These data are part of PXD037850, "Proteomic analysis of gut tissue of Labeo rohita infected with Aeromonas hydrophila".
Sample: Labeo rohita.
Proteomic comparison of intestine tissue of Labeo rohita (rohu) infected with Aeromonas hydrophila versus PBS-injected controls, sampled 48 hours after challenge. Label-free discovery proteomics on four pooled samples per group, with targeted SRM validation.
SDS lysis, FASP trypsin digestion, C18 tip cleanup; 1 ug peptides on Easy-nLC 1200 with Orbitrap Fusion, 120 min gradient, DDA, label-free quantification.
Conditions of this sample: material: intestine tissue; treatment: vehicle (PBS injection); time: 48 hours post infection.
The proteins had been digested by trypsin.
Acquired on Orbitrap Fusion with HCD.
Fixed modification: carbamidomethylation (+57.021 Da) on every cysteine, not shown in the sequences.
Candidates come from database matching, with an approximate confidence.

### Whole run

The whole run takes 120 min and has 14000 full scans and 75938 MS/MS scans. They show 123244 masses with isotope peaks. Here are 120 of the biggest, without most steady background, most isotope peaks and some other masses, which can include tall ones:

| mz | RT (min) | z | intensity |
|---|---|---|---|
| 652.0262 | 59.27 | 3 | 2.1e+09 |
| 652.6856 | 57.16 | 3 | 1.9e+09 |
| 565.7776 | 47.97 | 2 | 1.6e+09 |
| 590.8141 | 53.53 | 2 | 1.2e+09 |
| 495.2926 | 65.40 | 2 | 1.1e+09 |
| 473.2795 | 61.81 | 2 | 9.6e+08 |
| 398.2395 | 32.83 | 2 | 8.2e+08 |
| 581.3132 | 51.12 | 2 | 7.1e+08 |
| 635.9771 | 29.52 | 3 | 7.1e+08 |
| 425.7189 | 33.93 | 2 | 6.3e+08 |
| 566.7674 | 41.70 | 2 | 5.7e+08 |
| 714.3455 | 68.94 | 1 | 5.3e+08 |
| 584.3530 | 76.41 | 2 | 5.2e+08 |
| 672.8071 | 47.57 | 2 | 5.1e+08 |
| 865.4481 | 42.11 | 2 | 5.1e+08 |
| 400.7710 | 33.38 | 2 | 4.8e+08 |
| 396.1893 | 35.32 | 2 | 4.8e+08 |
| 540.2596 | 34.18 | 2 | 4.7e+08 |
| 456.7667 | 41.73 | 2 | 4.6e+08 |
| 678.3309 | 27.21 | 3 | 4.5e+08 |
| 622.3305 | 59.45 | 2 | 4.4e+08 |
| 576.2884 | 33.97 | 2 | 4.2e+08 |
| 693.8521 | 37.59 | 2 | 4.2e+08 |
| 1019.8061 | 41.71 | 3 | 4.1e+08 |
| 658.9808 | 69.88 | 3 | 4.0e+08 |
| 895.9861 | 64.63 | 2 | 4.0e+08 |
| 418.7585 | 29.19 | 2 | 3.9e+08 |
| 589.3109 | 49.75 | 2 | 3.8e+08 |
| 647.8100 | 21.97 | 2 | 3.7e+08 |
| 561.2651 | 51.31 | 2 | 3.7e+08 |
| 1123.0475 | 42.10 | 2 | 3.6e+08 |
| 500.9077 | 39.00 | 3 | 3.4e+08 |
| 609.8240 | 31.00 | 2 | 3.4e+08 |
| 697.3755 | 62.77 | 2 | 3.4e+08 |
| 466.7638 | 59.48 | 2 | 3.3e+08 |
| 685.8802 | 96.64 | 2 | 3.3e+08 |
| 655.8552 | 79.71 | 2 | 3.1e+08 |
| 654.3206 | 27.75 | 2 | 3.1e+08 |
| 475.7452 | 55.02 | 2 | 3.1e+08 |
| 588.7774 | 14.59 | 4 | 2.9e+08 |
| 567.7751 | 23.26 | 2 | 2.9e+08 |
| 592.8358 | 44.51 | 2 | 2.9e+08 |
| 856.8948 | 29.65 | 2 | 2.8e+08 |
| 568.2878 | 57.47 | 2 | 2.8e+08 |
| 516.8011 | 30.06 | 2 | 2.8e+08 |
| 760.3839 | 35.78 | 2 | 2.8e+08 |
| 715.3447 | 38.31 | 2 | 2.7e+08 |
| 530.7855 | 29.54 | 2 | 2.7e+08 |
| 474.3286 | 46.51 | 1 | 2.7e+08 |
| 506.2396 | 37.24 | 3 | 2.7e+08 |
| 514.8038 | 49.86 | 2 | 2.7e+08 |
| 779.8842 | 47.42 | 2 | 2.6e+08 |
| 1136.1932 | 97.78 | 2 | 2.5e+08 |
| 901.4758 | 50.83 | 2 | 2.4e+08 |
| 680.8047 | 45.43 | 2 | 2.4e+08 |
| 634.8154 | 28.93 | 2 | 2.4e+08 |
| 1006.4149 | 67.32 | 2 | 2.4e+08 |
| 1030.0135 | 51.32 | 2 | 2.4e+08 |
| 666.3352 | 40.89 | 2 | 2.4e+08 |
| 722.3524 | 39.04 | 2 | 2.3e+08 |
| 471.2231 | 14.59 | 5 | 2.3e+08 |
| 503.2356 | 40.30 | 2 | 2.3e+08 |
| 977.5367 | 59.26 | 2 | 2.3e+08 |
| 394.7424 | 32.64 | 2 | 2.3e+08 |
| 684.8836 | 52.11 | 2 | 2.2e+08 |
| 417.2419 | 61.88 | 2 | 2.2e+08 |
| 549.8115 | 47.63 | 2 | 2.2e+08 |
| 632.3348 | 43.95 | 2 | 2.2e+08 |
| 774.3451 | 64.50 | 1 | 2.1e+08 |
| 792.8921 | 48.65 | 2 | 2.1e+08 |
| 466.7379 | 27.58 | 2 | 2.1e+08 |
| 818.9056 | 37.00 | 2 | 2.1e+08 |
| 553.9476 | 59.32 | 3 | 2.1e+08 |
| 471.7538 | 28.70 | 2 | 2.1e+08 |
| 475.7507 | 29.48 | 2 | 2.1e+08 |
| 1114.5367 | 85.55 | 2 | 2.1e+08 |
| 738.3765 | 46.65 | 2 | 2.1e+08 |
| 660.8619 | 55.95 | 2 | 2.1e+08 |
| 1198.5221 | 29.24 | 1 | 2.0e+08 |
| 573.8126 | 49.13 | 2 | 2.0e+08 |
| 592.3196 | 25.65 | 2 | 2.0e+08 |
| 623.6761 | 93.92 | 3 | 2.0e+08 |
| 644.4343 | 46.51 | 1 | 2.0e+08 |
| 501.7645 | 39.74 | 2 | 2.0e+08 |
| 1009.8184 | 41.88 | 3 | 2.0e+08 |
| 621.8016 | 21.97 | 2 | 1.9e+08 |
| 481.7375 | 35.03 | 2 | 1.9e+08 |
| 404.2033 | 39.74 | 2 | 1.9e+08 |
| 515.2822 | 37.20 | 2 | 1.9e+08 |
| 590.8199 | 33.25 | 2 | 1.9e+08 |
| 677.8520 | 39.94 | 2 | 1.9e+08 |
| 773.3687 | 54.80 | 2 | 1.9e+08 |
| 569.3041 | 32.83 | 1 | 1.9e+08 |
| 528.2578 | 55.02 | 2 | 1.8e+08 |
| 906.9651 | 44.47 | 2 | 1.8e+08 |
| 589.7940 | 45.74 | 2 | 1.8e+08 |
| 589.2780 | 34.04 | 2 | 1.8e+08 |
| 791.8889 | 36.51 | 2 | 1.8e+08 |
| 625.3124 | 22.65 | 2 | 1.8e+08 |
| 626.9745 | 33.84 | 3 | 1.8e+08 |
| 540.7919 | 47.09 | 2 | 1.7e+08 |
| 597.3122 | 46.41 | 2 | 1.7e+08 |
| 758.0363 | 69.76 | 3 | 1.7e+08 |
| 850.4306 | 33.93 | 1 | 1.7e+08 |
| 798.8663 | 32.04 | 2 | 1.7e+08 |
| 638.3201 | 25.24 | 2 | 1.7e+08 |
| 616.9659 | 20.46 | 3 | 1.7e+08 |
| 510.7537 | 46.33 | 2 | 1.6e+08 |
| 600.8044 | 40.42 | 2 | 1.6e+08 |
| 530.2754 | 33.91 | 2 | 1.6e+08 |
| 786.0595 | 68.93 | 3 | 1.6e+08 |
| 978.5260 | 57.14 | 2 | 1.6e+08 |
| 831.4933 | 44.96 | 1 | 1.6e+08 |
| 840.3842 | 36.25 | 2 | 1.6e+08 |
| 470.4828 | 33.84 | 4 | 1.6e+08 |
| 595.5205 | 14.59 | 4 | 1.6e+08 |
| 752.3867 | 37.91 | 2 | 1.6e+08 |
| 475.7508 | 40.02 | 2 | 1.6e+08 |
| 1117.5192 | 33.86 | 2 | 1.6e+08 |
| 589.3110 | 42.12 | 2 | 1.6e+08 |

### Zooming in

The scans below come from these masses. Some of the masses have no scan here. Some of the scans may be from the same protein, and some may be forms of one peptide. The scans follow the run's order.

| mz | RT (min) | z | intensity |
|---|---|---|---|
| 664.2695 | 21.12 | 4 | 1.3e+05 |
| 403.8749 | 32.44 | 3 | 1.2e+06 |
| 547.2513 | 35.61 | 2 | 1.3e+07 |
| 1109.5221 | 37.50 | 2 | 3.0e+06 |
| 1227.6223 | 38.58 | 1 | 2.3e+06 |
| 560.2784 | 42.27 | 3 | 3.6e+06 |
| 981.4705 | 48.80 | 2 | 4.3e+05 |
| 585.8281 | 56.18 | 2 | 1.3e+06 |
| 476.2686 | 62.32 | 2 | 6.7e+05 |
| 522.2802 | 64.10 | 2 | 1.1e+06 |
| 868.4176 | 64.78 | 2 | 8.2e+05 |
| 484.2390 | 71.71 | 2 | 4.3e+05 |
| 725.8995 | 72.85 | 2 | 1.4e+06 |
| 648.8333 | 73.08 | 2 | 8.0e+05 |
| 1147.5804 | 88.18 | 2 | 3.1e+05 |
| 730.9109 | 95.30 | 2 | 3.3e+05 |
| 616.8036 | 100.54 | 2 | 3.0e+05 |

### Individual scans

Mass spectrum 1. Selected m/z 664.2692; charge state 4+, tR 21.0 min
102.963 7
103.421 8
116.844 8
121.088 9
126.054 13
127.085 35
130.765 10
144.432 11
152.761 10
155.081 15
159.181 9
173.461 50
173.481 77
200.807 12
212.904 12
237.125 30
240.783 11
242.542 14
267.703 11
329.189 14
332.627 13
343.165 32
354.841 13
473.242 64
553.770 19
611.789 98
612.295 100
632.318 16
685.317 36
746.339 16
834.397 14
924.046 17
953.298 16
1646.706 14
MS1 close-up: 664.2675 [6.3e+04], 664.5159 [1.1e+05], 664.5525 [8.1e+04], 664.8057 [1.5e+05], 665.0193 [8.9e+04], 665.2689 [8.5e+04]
Call: no peptide assigned

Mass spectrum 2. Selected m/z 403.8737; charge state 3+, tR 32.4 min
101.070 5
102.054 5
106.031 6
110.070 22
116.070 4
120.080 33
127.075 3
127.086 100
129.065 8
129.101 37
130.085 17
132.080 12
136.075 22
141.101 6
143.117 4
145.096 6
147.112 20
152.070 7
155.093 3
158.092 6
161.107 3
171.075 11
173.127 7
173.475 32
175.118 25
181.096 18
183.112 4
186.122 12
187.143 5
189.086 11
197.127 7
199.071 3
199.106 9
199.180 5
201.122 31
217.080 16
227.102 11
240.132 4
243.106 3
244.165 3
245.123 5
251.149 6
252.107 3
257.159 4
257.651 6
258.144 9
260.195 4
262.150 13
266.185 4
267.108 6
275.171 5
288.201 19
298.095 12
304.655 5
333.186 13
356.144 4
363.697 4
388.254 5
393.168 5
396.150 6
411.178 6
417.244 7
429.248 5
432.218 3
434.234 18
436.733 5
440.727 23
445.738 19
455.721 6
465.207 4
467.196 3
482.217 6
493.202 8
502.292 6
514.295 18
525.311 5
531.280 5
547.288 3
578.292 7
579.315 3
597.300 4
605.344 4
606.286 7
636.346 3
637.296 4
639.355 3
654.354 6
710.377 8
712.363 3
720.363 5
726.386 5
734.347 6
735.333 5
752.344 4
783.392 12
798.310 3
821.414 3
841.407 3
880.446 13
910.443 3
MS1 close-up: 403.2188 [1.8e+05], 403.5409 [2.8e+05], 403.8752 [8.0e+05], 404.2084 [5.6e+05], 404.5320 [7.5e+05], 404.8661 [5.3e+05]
Call: TDIPEEHLQK
Confidence: firm, 99%
From: Leucine--tRNA ligase, cytoplasmic (ROHU_005649, A0A498N4V8)
Ions assigned: 147.112 (y1); 275.171 (y2); 388.254 (y3); 525.311 (y4); 654.354 (y5); 783.392 (y6); 880.446 (y7); 440.727 (y7++); 217.080 (b2); 129.101 (y1-H2O); 130.085 (y1-NH3); 257.159 (y2-H2O); 258.144 (y2-NH3); 636.346 (y5-H2O); 432.218 (y7-NH3++); 199.071 (b2-H2O); 189.086 (a2); 101.070 (imm Q); 102.054 (imm E); 110.070 (imm H)

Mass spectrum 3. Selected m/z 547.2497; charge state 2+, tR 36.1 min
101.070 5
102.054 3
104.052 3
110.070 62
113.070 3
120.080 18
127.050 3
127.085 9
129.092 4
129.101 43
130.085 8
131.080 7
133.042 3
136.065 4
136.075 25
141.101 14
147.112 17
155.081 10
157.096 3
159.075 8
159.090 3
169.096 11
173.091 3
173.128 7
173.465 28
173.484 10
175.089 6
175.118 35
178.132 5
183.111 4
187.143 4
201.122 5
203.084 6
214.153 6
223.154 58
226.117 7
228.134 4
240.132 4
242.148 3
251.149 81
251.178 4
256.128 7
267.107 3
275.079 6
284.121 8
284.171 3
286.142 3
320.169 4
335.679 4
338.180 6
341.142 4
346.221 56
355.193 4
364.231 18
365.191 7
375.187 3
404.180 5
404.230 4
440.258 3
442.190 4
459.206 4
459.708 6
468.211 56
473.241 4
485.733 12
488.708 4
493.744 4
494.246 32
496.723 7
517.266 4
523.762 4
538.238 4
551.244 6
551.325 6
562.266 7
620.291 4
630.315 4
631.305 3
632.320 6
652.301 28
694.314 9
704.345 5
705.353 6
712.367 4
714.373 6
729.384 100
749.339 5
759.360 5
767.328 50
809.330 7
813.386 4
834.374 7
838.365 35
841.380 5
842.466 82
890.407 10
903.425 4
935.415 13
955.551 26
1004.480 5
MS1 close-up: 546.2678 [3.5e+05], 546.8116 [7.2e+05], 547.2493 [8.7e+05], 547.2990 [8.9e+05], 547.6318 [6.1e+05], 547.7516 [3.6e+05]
Call: TGPADTFNDR
Confidence: firm, 99%
From: Leucine--tRNA ligase, cytoplasmic (ROHU_005649, A0A498N4V8)
Ions assigned: 175.118 (y1); 652.301 (y5); 767.328 (y6); 838.365 (y7); 935.415 (y8); 468.211 (y8++); 496.723 (y9++); 159.075 (b2); 256.128 (b3); 442.190 (b5); 459.206 (y8-H2O++); 131.080 (a2); 228.134 (a3); 538.238 (prec-H2O++); 226.117 (int(GPA)); 284.121 (int(PAD)); 341.142 (int(GPAD)); 120.080 (imm F)

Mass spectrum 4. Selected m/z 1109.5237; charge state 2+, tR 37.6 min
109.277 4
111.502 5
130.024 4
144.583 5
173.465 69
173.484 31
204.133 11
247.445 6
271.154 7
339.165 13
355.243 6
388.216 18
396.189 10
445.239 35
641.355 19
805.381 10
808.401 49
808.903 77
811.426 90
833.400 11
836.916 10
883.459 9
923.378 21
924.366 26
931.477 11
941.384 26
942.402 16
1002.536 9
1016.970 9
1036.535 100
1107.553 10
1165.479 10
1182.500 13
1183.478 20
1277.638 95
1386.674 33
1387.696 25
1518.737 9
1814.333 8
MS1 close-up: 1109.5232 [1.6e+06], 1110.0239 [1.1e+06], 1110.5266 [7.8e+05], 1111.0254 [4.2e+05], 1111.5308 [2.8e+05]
Call: unassigned

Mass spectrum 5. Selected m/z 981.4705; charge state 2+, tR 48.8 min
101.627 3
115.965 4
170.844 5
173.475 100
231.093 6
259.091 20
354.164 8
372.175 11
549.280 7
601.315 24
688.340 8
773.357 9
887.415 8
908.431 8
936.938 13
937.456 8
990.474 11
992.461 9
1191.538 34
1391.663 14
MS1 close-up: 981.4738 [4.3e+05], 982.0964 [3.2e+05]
Call: EEIAQTVSNNSTSPEDIK
Confidence: good, 90%
From: DDB1- and CUL4-associated factor 17 (H4Q32_007899, A0ABQ8MCK6)
Ions assigned: 601.315 (y5); 688.340 (y6); 990.474 (y9); 1191.538 (y11); 1391.663 (y13); 259.091 (b2); 372.175 (b3); 908.431 (y17-NH3++); 354.164 (b3-H2O); 231.093 (a2)

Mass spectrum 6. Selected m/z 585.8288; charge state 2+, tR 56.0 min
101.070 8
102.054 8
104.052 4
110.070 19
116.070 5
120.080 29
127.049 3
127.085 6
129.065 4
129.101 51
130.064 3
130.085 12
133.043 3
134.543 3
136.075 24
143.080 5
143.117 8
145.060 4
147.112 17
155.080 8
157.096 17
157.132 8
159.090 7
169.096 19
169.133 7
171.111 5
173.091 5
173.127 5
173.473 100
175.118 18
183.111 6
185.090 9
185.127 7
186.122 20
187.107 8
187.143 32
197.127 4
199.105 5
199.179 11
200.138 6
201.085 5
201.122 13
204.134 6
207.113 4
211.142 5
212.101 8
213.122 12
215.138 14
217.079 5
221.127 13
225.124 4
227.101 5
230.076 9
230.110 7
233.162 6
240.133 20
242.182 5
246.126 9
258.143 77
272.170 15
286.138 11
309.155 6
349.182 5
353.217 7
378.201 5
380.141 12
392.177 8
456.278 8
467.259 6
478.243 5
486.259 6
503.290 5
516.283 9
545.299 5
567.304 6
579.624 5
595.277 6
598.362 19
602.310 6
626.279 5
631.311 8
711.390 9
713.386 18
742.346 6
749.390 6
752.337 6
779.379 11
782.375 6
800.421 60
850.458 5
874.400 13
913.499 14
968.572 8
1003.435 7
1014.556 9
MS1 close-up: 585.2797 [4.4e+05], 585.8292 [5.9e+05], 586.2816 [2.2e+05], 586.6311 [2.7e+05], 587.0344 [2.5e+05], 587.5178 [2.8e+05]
Call: not identified

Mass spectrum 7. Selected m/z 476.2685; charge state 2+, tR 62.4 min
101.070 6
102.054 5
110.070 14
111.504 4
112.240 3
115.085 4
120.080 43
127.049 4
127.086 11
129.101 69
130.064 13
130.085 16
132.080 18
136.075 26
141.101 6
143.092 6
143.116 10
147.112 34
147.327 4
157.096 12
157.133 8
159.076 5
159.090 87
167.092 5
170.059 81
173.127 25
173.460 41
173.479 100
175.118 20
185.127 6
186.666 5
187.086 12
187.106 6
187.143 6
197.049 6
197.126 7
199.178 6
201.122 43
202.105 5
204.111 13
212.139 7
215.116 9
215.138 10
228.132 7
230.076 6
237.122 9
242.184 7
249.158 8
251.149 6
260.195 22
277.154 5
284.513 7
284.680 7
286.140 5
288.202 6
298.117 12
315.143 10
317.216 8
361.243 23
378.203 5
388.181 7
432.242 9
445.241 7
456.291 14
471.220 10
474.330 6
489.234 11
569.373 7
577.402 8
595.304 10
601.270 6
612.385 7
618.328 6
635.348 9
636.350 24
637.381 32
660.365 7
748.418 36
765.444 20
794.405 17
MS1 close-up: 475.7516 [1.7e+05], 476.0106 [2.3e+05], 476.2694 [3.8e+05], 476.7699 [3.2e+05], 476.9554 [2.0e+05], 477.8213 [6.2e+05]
Call: WQYITLK
Confidence: firm, 99%
From: Leucine--tRNA ligase, cytoplasmic (ROHU_005649, A0A498N4V8)
Ions assigned: 147.112 (y1); 260.195 (y2); 361.243 (y3); 474.330 (y4); 637.381 (y5); 765.444 (y6); 315.143 (b2); 129.101 (y1-H2O); 130.085 (y1-NH3); 242.184 (y2-H2O); 748.418 (y6-NH3); 298.117 (b2-NH3); 101.070 (imm Q); 136.075 (imm Y); 159.090 (imm W)

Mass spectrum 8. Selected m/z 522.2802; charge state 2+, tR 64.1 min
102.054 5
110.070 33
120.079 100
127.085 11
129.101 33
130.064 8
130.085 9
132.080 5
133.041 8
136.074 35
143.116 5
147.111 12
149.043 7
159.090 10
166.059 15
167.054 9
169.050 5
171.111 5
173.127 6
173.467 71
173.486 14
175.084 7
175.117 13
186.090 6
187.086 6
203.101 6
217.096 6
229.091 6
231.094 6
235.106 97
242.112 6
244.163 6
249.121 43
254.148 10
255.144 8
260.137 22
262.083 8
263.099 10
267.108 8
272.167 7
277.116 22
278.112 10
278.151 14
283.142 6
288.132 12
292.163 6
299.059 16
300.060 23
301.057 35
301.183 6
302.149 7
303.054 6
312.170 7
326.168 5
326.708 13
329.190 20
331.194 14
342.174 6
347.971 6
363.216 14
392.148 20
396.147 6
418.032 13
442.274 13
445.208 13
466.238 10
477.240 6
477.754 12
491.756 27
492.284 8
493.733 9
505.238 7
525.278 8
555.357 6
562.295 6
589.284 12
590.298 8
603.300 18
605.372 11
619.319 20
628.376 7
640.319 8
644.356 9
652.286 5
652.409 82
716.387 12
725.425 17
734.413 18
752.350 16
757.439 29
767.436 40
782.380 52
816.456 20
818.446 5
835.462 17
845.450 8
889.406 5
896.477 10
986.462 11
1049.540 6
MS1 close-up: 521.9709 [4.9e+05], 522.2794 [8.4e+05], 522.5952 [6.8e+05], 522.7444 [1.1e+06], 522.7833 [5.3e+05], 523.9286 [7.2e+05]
Call: FEDPLLGPR
Confidence: firm, 99%
From: Leucine--tRNA ligase, cytoplasmic (ROHU_005649, A0A498N4V8)
Ions assigned: 175.117 (y1); 272.167 (y2); 329.190 (y3); 442.274 (y4); 555.357 (y5); 652.409 (y6); 326.708 (y6++); 767.436 (y7); 896.477 (y8); 277.116 (b2); 255.144 (y2-NH3); 249.121 (a2); 326.168 (int(DPL)); 102.054 (imm E); 120.079 (imm F)

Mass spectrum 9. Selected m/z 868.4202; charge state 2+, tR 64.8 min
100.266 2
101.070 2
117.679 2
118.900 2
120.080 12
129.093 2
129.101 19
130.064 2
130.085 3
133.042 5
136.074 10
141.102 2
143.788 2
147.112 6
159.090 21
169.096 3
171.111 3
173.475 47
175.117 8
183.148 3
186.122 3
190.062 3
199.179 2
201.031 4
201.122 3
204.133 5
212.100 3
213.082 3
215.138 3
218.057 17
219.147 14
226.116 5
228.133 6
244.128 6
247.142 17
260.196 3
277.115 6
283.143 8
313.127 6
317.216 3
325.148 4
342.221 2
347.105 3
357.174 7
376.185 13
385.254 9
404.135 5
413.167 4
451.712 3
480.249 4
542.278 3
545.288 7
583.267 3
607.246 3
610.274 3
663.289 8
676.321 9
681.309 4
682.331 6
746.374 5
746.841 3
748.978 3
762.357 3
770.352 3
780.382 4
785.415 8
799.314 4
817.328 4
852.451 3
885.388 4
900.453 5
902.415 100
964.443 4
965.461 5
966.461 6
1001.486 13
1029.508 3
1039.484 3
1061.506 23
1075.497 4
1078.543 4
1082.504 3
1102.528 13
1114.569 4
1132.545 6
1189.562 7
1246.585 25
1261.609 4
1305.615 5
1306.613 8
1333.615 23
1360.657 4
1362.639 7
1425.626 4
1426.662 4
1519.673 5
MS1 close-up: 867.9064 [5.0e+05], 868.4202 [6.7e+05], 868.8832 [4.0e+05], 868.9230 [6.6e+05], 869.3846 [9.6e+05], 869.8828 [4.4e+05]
Call: VFEIDAPTTVGEDTNK
Confidence: good, 95%
From: Leucine--tRNA ligase, cytoplasmic (ROHU_005649, A0A498N4V8)
Ions assigned: 147.112 (y1); 663.289 (y6); 762.357 (y7); 964.443 (y9); 1061.506 (y10); 1132.545 (y11); 1360.657 (y13); 247.142 (b2); 376.185 (b3); 129.101 (y1-H2O); 130.085 (y1-NH3); 244.128 (y2-NH3); 219.147 (a2); 120.080 (imm F)
Probable co-eluting peptide: GCWSGSTVPEMCPIR/2 at m/z 868.88, with 175.117 (y1); 218.057 (b2); 385.254 (y3); 404.135 (b3); 676.321 (y5); 902.415 (y7); 1001.486 (y8); 1102.528 (y9); 1189.562 (y10); 1246.585 (y11); 1333.615 (y12)

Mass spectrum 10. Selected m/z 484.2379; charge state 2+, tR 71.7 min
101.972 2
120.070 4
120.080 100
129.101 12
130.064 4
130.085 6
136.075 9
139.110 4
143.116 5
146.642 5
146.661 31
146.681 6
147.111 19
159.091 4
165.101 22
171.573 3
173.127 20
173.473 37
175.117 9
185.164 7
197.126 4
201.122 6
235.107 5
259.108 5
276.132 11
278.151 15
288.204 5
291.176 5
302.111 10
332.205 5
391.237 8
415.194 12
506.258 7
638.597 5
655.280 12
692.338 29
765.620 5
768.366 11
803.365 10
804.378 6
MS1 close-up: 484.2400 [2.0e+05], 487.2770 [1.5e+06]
Call: FQWDIMK
Confidence: firm, 99%
From: Leucine--tRNA ligase, cytoplasmic (ROHU_005649, A0A498N4V8)
Ions assigned: 147.111 (y1); 278.151 (y2); 391.237 (y3); 506.258 (y4); 692.338 (y5); 276.132 (b2); 129.101 (y1-H2O); 130.085 (y1-NH3); 803.365 (y6-NH3); 259.108 (b2-NH3); 302.111 (int(WD)); 415.194 (int(WDI)); 120.080 (imm F); 159.091 (imm W)

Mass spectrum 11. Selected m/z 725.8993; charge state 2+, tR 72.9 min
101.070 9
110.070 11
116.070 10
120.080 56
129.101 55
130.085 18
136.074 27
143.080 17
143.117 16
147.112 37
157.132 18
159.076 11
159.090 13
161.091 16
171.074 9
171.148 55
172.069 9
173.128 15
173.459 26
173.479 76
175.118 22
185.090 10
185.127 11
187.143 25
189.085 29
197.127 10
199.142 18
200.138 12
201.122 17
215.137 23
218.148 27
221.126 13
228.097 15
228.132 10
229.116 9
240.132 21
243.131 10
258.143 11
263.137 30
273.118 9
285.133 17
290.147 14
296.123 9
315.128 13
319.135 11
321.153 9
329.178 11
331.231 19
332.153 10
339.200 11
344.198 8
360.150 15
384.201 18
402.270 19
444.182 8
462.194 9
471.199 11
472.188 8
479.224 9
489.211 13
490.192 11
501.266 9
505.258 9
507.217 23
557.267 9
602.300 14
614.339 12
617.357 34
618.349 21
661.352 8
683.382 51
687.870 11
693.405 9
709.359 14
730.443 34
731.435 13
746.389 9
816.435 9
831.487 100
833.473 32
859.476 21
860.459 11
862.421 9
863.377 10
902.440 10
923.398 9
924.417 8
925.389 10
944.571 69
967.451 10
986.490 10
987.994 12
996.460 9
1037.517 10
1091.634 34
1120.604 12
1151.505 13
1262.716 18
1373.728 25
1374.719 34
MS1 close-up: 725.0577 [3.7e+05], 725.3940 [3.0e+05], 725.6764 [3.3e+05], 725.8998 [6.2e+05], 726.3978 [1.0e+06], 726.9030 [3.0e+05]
Call: STGNFLTLSQAIAK
Confidence: firm, 99%
From: Leucine--tRNA ligase, cytoplasmic (ROHU_005649, A0A498N4V8)
Ions assigned: 147.112 (y1); 218.148 (y2); 331.231 (y3); 402.270 (y4); 617.357 (y6); 730.443 (y7); 831.487 (y8); 944.571 (y9); 1091.634 (y10); 1262.716 (y12); 189.085 (b2); 360.150 (b4); 507.217 (b5); 129.101 (y1-H2O); 130.085 (y1-NH3); 200.138 (y2-H2O); 201.122 (y2-NH3); 171.074 (b2-H2O); 228.097 (b3-H2O); 489.211 (b5-H2O); 490.192 (b5-NH3); 161.091 (a2); 332.153 (a4); 479.224 (a5); 273.118 (int(TGN)); 319.135 (int(GNF)); 329.178 (int(LSQ)); 101.070 (imm Q); 120.080 (imm F)

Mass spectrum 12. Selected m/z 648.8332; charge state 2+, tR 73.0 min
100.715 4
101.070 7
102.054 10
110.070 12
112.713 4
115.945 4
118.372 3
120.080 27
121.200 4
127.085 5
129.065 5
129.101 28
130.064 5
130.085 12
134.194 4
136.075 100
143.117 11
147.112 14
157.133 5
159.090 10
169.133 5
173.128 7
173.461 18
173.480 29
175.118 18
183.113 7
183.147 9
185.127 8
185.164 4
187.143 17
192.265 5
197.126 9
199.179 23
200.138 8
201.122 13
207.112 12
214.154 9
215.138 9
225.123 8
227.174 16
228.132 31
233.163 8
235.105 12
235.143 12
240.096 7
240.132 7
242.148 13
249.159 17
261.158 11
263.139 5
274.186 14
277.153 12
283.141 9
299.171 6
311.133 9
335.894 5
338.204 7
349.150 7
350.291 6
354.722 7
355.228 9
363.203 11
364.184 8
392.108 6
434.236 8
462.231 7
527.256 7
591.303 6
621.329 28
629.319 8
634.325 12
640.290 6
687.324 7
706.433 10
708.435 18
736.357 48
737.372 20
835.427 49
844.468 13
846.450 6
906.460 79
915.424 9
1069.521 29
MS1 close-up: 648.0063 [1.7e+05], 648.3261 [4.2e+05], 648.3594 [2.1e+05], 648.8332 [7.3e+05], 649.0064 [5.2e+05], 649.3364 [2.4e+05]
Call: GGLYAVDAFEVR
Confidence: firm, 99%
From: Dystroglycan 1 (ROHU_005961, A0A498N0Q5)
Ions assigned: 175.118 (y1); 274.186 (y2); 621.329 (y5); 736.357 (y6); 835.427 (y7); 906.460 (y8); 1069.521 (y9); 228.132 (b3); 462.231 (b5); 200.138 (a3); 434.236 (a5); 102.054 (imm E); 120.080 (imm F); 136.075 (imm Y)

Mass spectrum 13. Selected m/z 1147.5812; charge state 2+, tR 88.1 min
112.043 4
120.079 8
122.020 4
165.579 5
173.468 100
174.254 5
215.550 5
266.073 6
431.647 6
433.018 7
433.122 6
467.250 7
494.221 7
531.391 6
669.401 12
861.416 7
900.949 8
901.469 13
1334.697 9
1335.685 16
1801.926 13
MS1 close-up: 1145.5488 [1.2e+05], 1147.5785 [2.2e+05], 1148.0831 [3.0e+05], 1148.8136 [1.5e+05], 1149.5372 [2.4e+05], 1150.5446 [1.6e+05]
Call: SSFATPGVNVGLFCSTPGVAIGR
Confidence: tentative, 60%
Could also be: anything else, tentative, 40%
From: Enoyl-CoA hydratase domain-containing protein 3, mitochondrial (H4Q32_021989, A0ABQ8MS31), if the peptide is right
Ions assigned: 669.401 (y7); 1334.697 (y13); 494.221 (b5); 861.416 (b9); 120.079 (imm F)

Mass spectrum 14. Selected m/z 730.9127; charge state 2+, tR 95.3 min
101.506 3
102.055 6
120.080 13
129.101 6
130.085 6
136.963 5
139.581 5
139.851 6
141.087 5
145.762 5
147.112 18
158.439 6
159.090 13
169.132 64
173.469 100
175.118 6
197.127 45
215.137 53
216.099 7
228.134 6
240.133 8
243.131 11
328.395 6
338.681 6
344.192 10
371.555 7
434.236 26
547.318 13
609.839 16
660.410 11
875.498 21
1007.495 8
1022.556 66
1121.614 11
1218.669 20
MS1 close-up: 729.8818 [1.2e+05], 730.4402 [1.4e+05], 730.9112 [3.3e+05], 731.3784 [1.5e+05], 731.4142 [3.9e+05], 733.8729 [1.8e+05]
Call: ELPVFSQLIWTK
Confidence: firm, 99%
From: G2 M phase-specific E3 ubiquitin-ligase-like isoform X1 (ROHU_003665, A0A498NVR8)
Ions assigned: 147.112 (y1); 434.236 (y3); 547.318 (y4); 660.410 (y5); 875.498 (y7); 1022.556 (y8); 1121.614 (y9); 1218.669 (y10); 609.839 (y10++); 243.131 (b2); 129.101 (y1-H2O); 130.085 (y1-NH3); 102.055 (a1); 215.137 (a2); 169.132 (int(PV-CO)); 197.127 (int(PV)); 344.192 (int(PVF)); 120.080 (imm F); 159.090 (imm W)

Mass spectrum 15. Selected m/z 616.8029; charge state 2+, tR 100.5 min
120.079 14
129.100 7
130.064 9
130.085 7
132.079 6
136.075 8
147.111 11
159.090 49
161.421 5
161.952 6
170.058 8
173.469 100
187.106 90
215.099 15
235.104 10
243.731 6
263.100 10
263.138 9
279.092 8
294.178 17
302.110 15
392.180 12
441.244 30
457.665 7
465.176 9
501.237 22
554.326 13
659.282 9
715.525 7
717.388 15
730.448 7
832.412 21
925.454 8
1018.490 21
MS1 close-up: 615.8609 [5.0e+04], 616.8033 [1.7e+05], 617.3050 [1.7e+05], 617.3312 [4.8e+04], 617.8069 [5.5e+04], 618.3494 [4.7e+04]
Call: DVWDYIFFK
Confidence: firm, 99%
From: Leucine--tRNA ligase, cytoplasmic (ROHU_005649, A0A498N4V8)
Ions assigned: 147.111 (y1); 294.178 (y2); 441.244 (y3); 554.326 (y4); 717.388 (y5); 832.412 (y6); 1018.490 (y7); 215.099 (b2); 129.100 (y1-H2O); 130.085 (y1-NH3); 501.237 (y7-NH3++); 187.106 (a2); 279.092 (int(DY)); 302.110 (int(WD)); 120.079 (imm F); 136.075 (imm Y); 159.090 (imm W)

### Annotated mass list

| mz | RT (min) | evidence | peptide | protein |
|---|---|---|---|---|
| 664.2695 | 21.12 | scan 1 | unknown | - |
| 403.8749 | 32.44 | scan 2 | TDIPEEHLQK | Leucine--tRNA ligase, cytoplasmic (A0A498N4V8) |
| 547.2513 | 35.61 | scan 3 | TGPADTFNDR | Leucine--tRNA ligase, cytoplasmic (A0A498N4V8) |
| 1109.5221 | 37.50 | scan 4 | unknown | - |
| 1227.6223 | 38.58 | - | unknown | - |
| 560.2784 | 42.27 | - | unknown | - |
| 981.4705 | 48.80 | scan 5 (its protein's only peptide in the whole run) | EEIAQTVSNNSTSPEDIK | DDB1- and CUL4-associated factor 17 (A0ABQ8MCK6) (rests on one peptide) |
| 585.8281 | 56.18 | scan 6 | unknown | - |
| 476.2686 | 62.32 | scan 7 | WQYITLK | Leucine--tRNA ligase, cytoplasmic (A0A498N4V8) |
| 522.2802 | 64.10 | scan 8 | FEDPLLGPR | Leucine--tRNA ligase, cytoplasmic (A0A498N4V8) |
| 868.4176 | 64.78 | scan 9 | VFEIDAPTTVGEDTNK | Leucine--tRNA ligase, cytoplasmic (A0A498N4V8) |
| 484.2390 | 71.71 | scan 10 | FQWDIMK | Leucine--tRNA ligase, cytoplasmic (A0A498N4V8) |
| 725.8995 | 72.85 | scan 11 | STGNFLTLSQAIAK | Leucine--tRNA ligase, cytoplasmic (A0A498N4V8) |
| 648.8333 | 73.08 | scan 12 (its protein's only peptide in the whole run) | GGLYAVDAFEVR | Dystroglycan 1 (A0A498N0Q5) (rests on one peptide) |
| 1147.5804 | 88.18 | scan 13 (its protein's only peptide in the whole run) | SSFATPGVNVGLFCSTPGVAIGR (uncertain) | Enoyl-CoA hydratase domain-containing protein 3, mitochondrial (A0ABQ8MS31), if the peptide is right (rests on one peptide) |
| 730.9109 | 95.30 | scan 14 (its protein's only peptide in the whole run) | ELPVFSQLIWTK | G2 M phase-specific E3 ubiquitin-ligase-like isoform X1 (A0A498NVR8) (rests on one peptide) |
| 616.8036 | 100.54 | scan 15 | DVWDYIFFK | Leucine--tRNA ligase, cytoplasmic (A0A498N4V8) |

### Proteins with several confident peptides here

- Scans 2, 3, 7, 8, 9, 10, 11 and 15: 8 peptides of Leucine--tRNA ligase, cytoplasmic (ROHU_005649, A0A498N4V8). These scans cover residues 34-49, 162-168, 226-232, 639-647, 654-663, 679-692, 745-754 and 1042-1050 of its 1199 residues.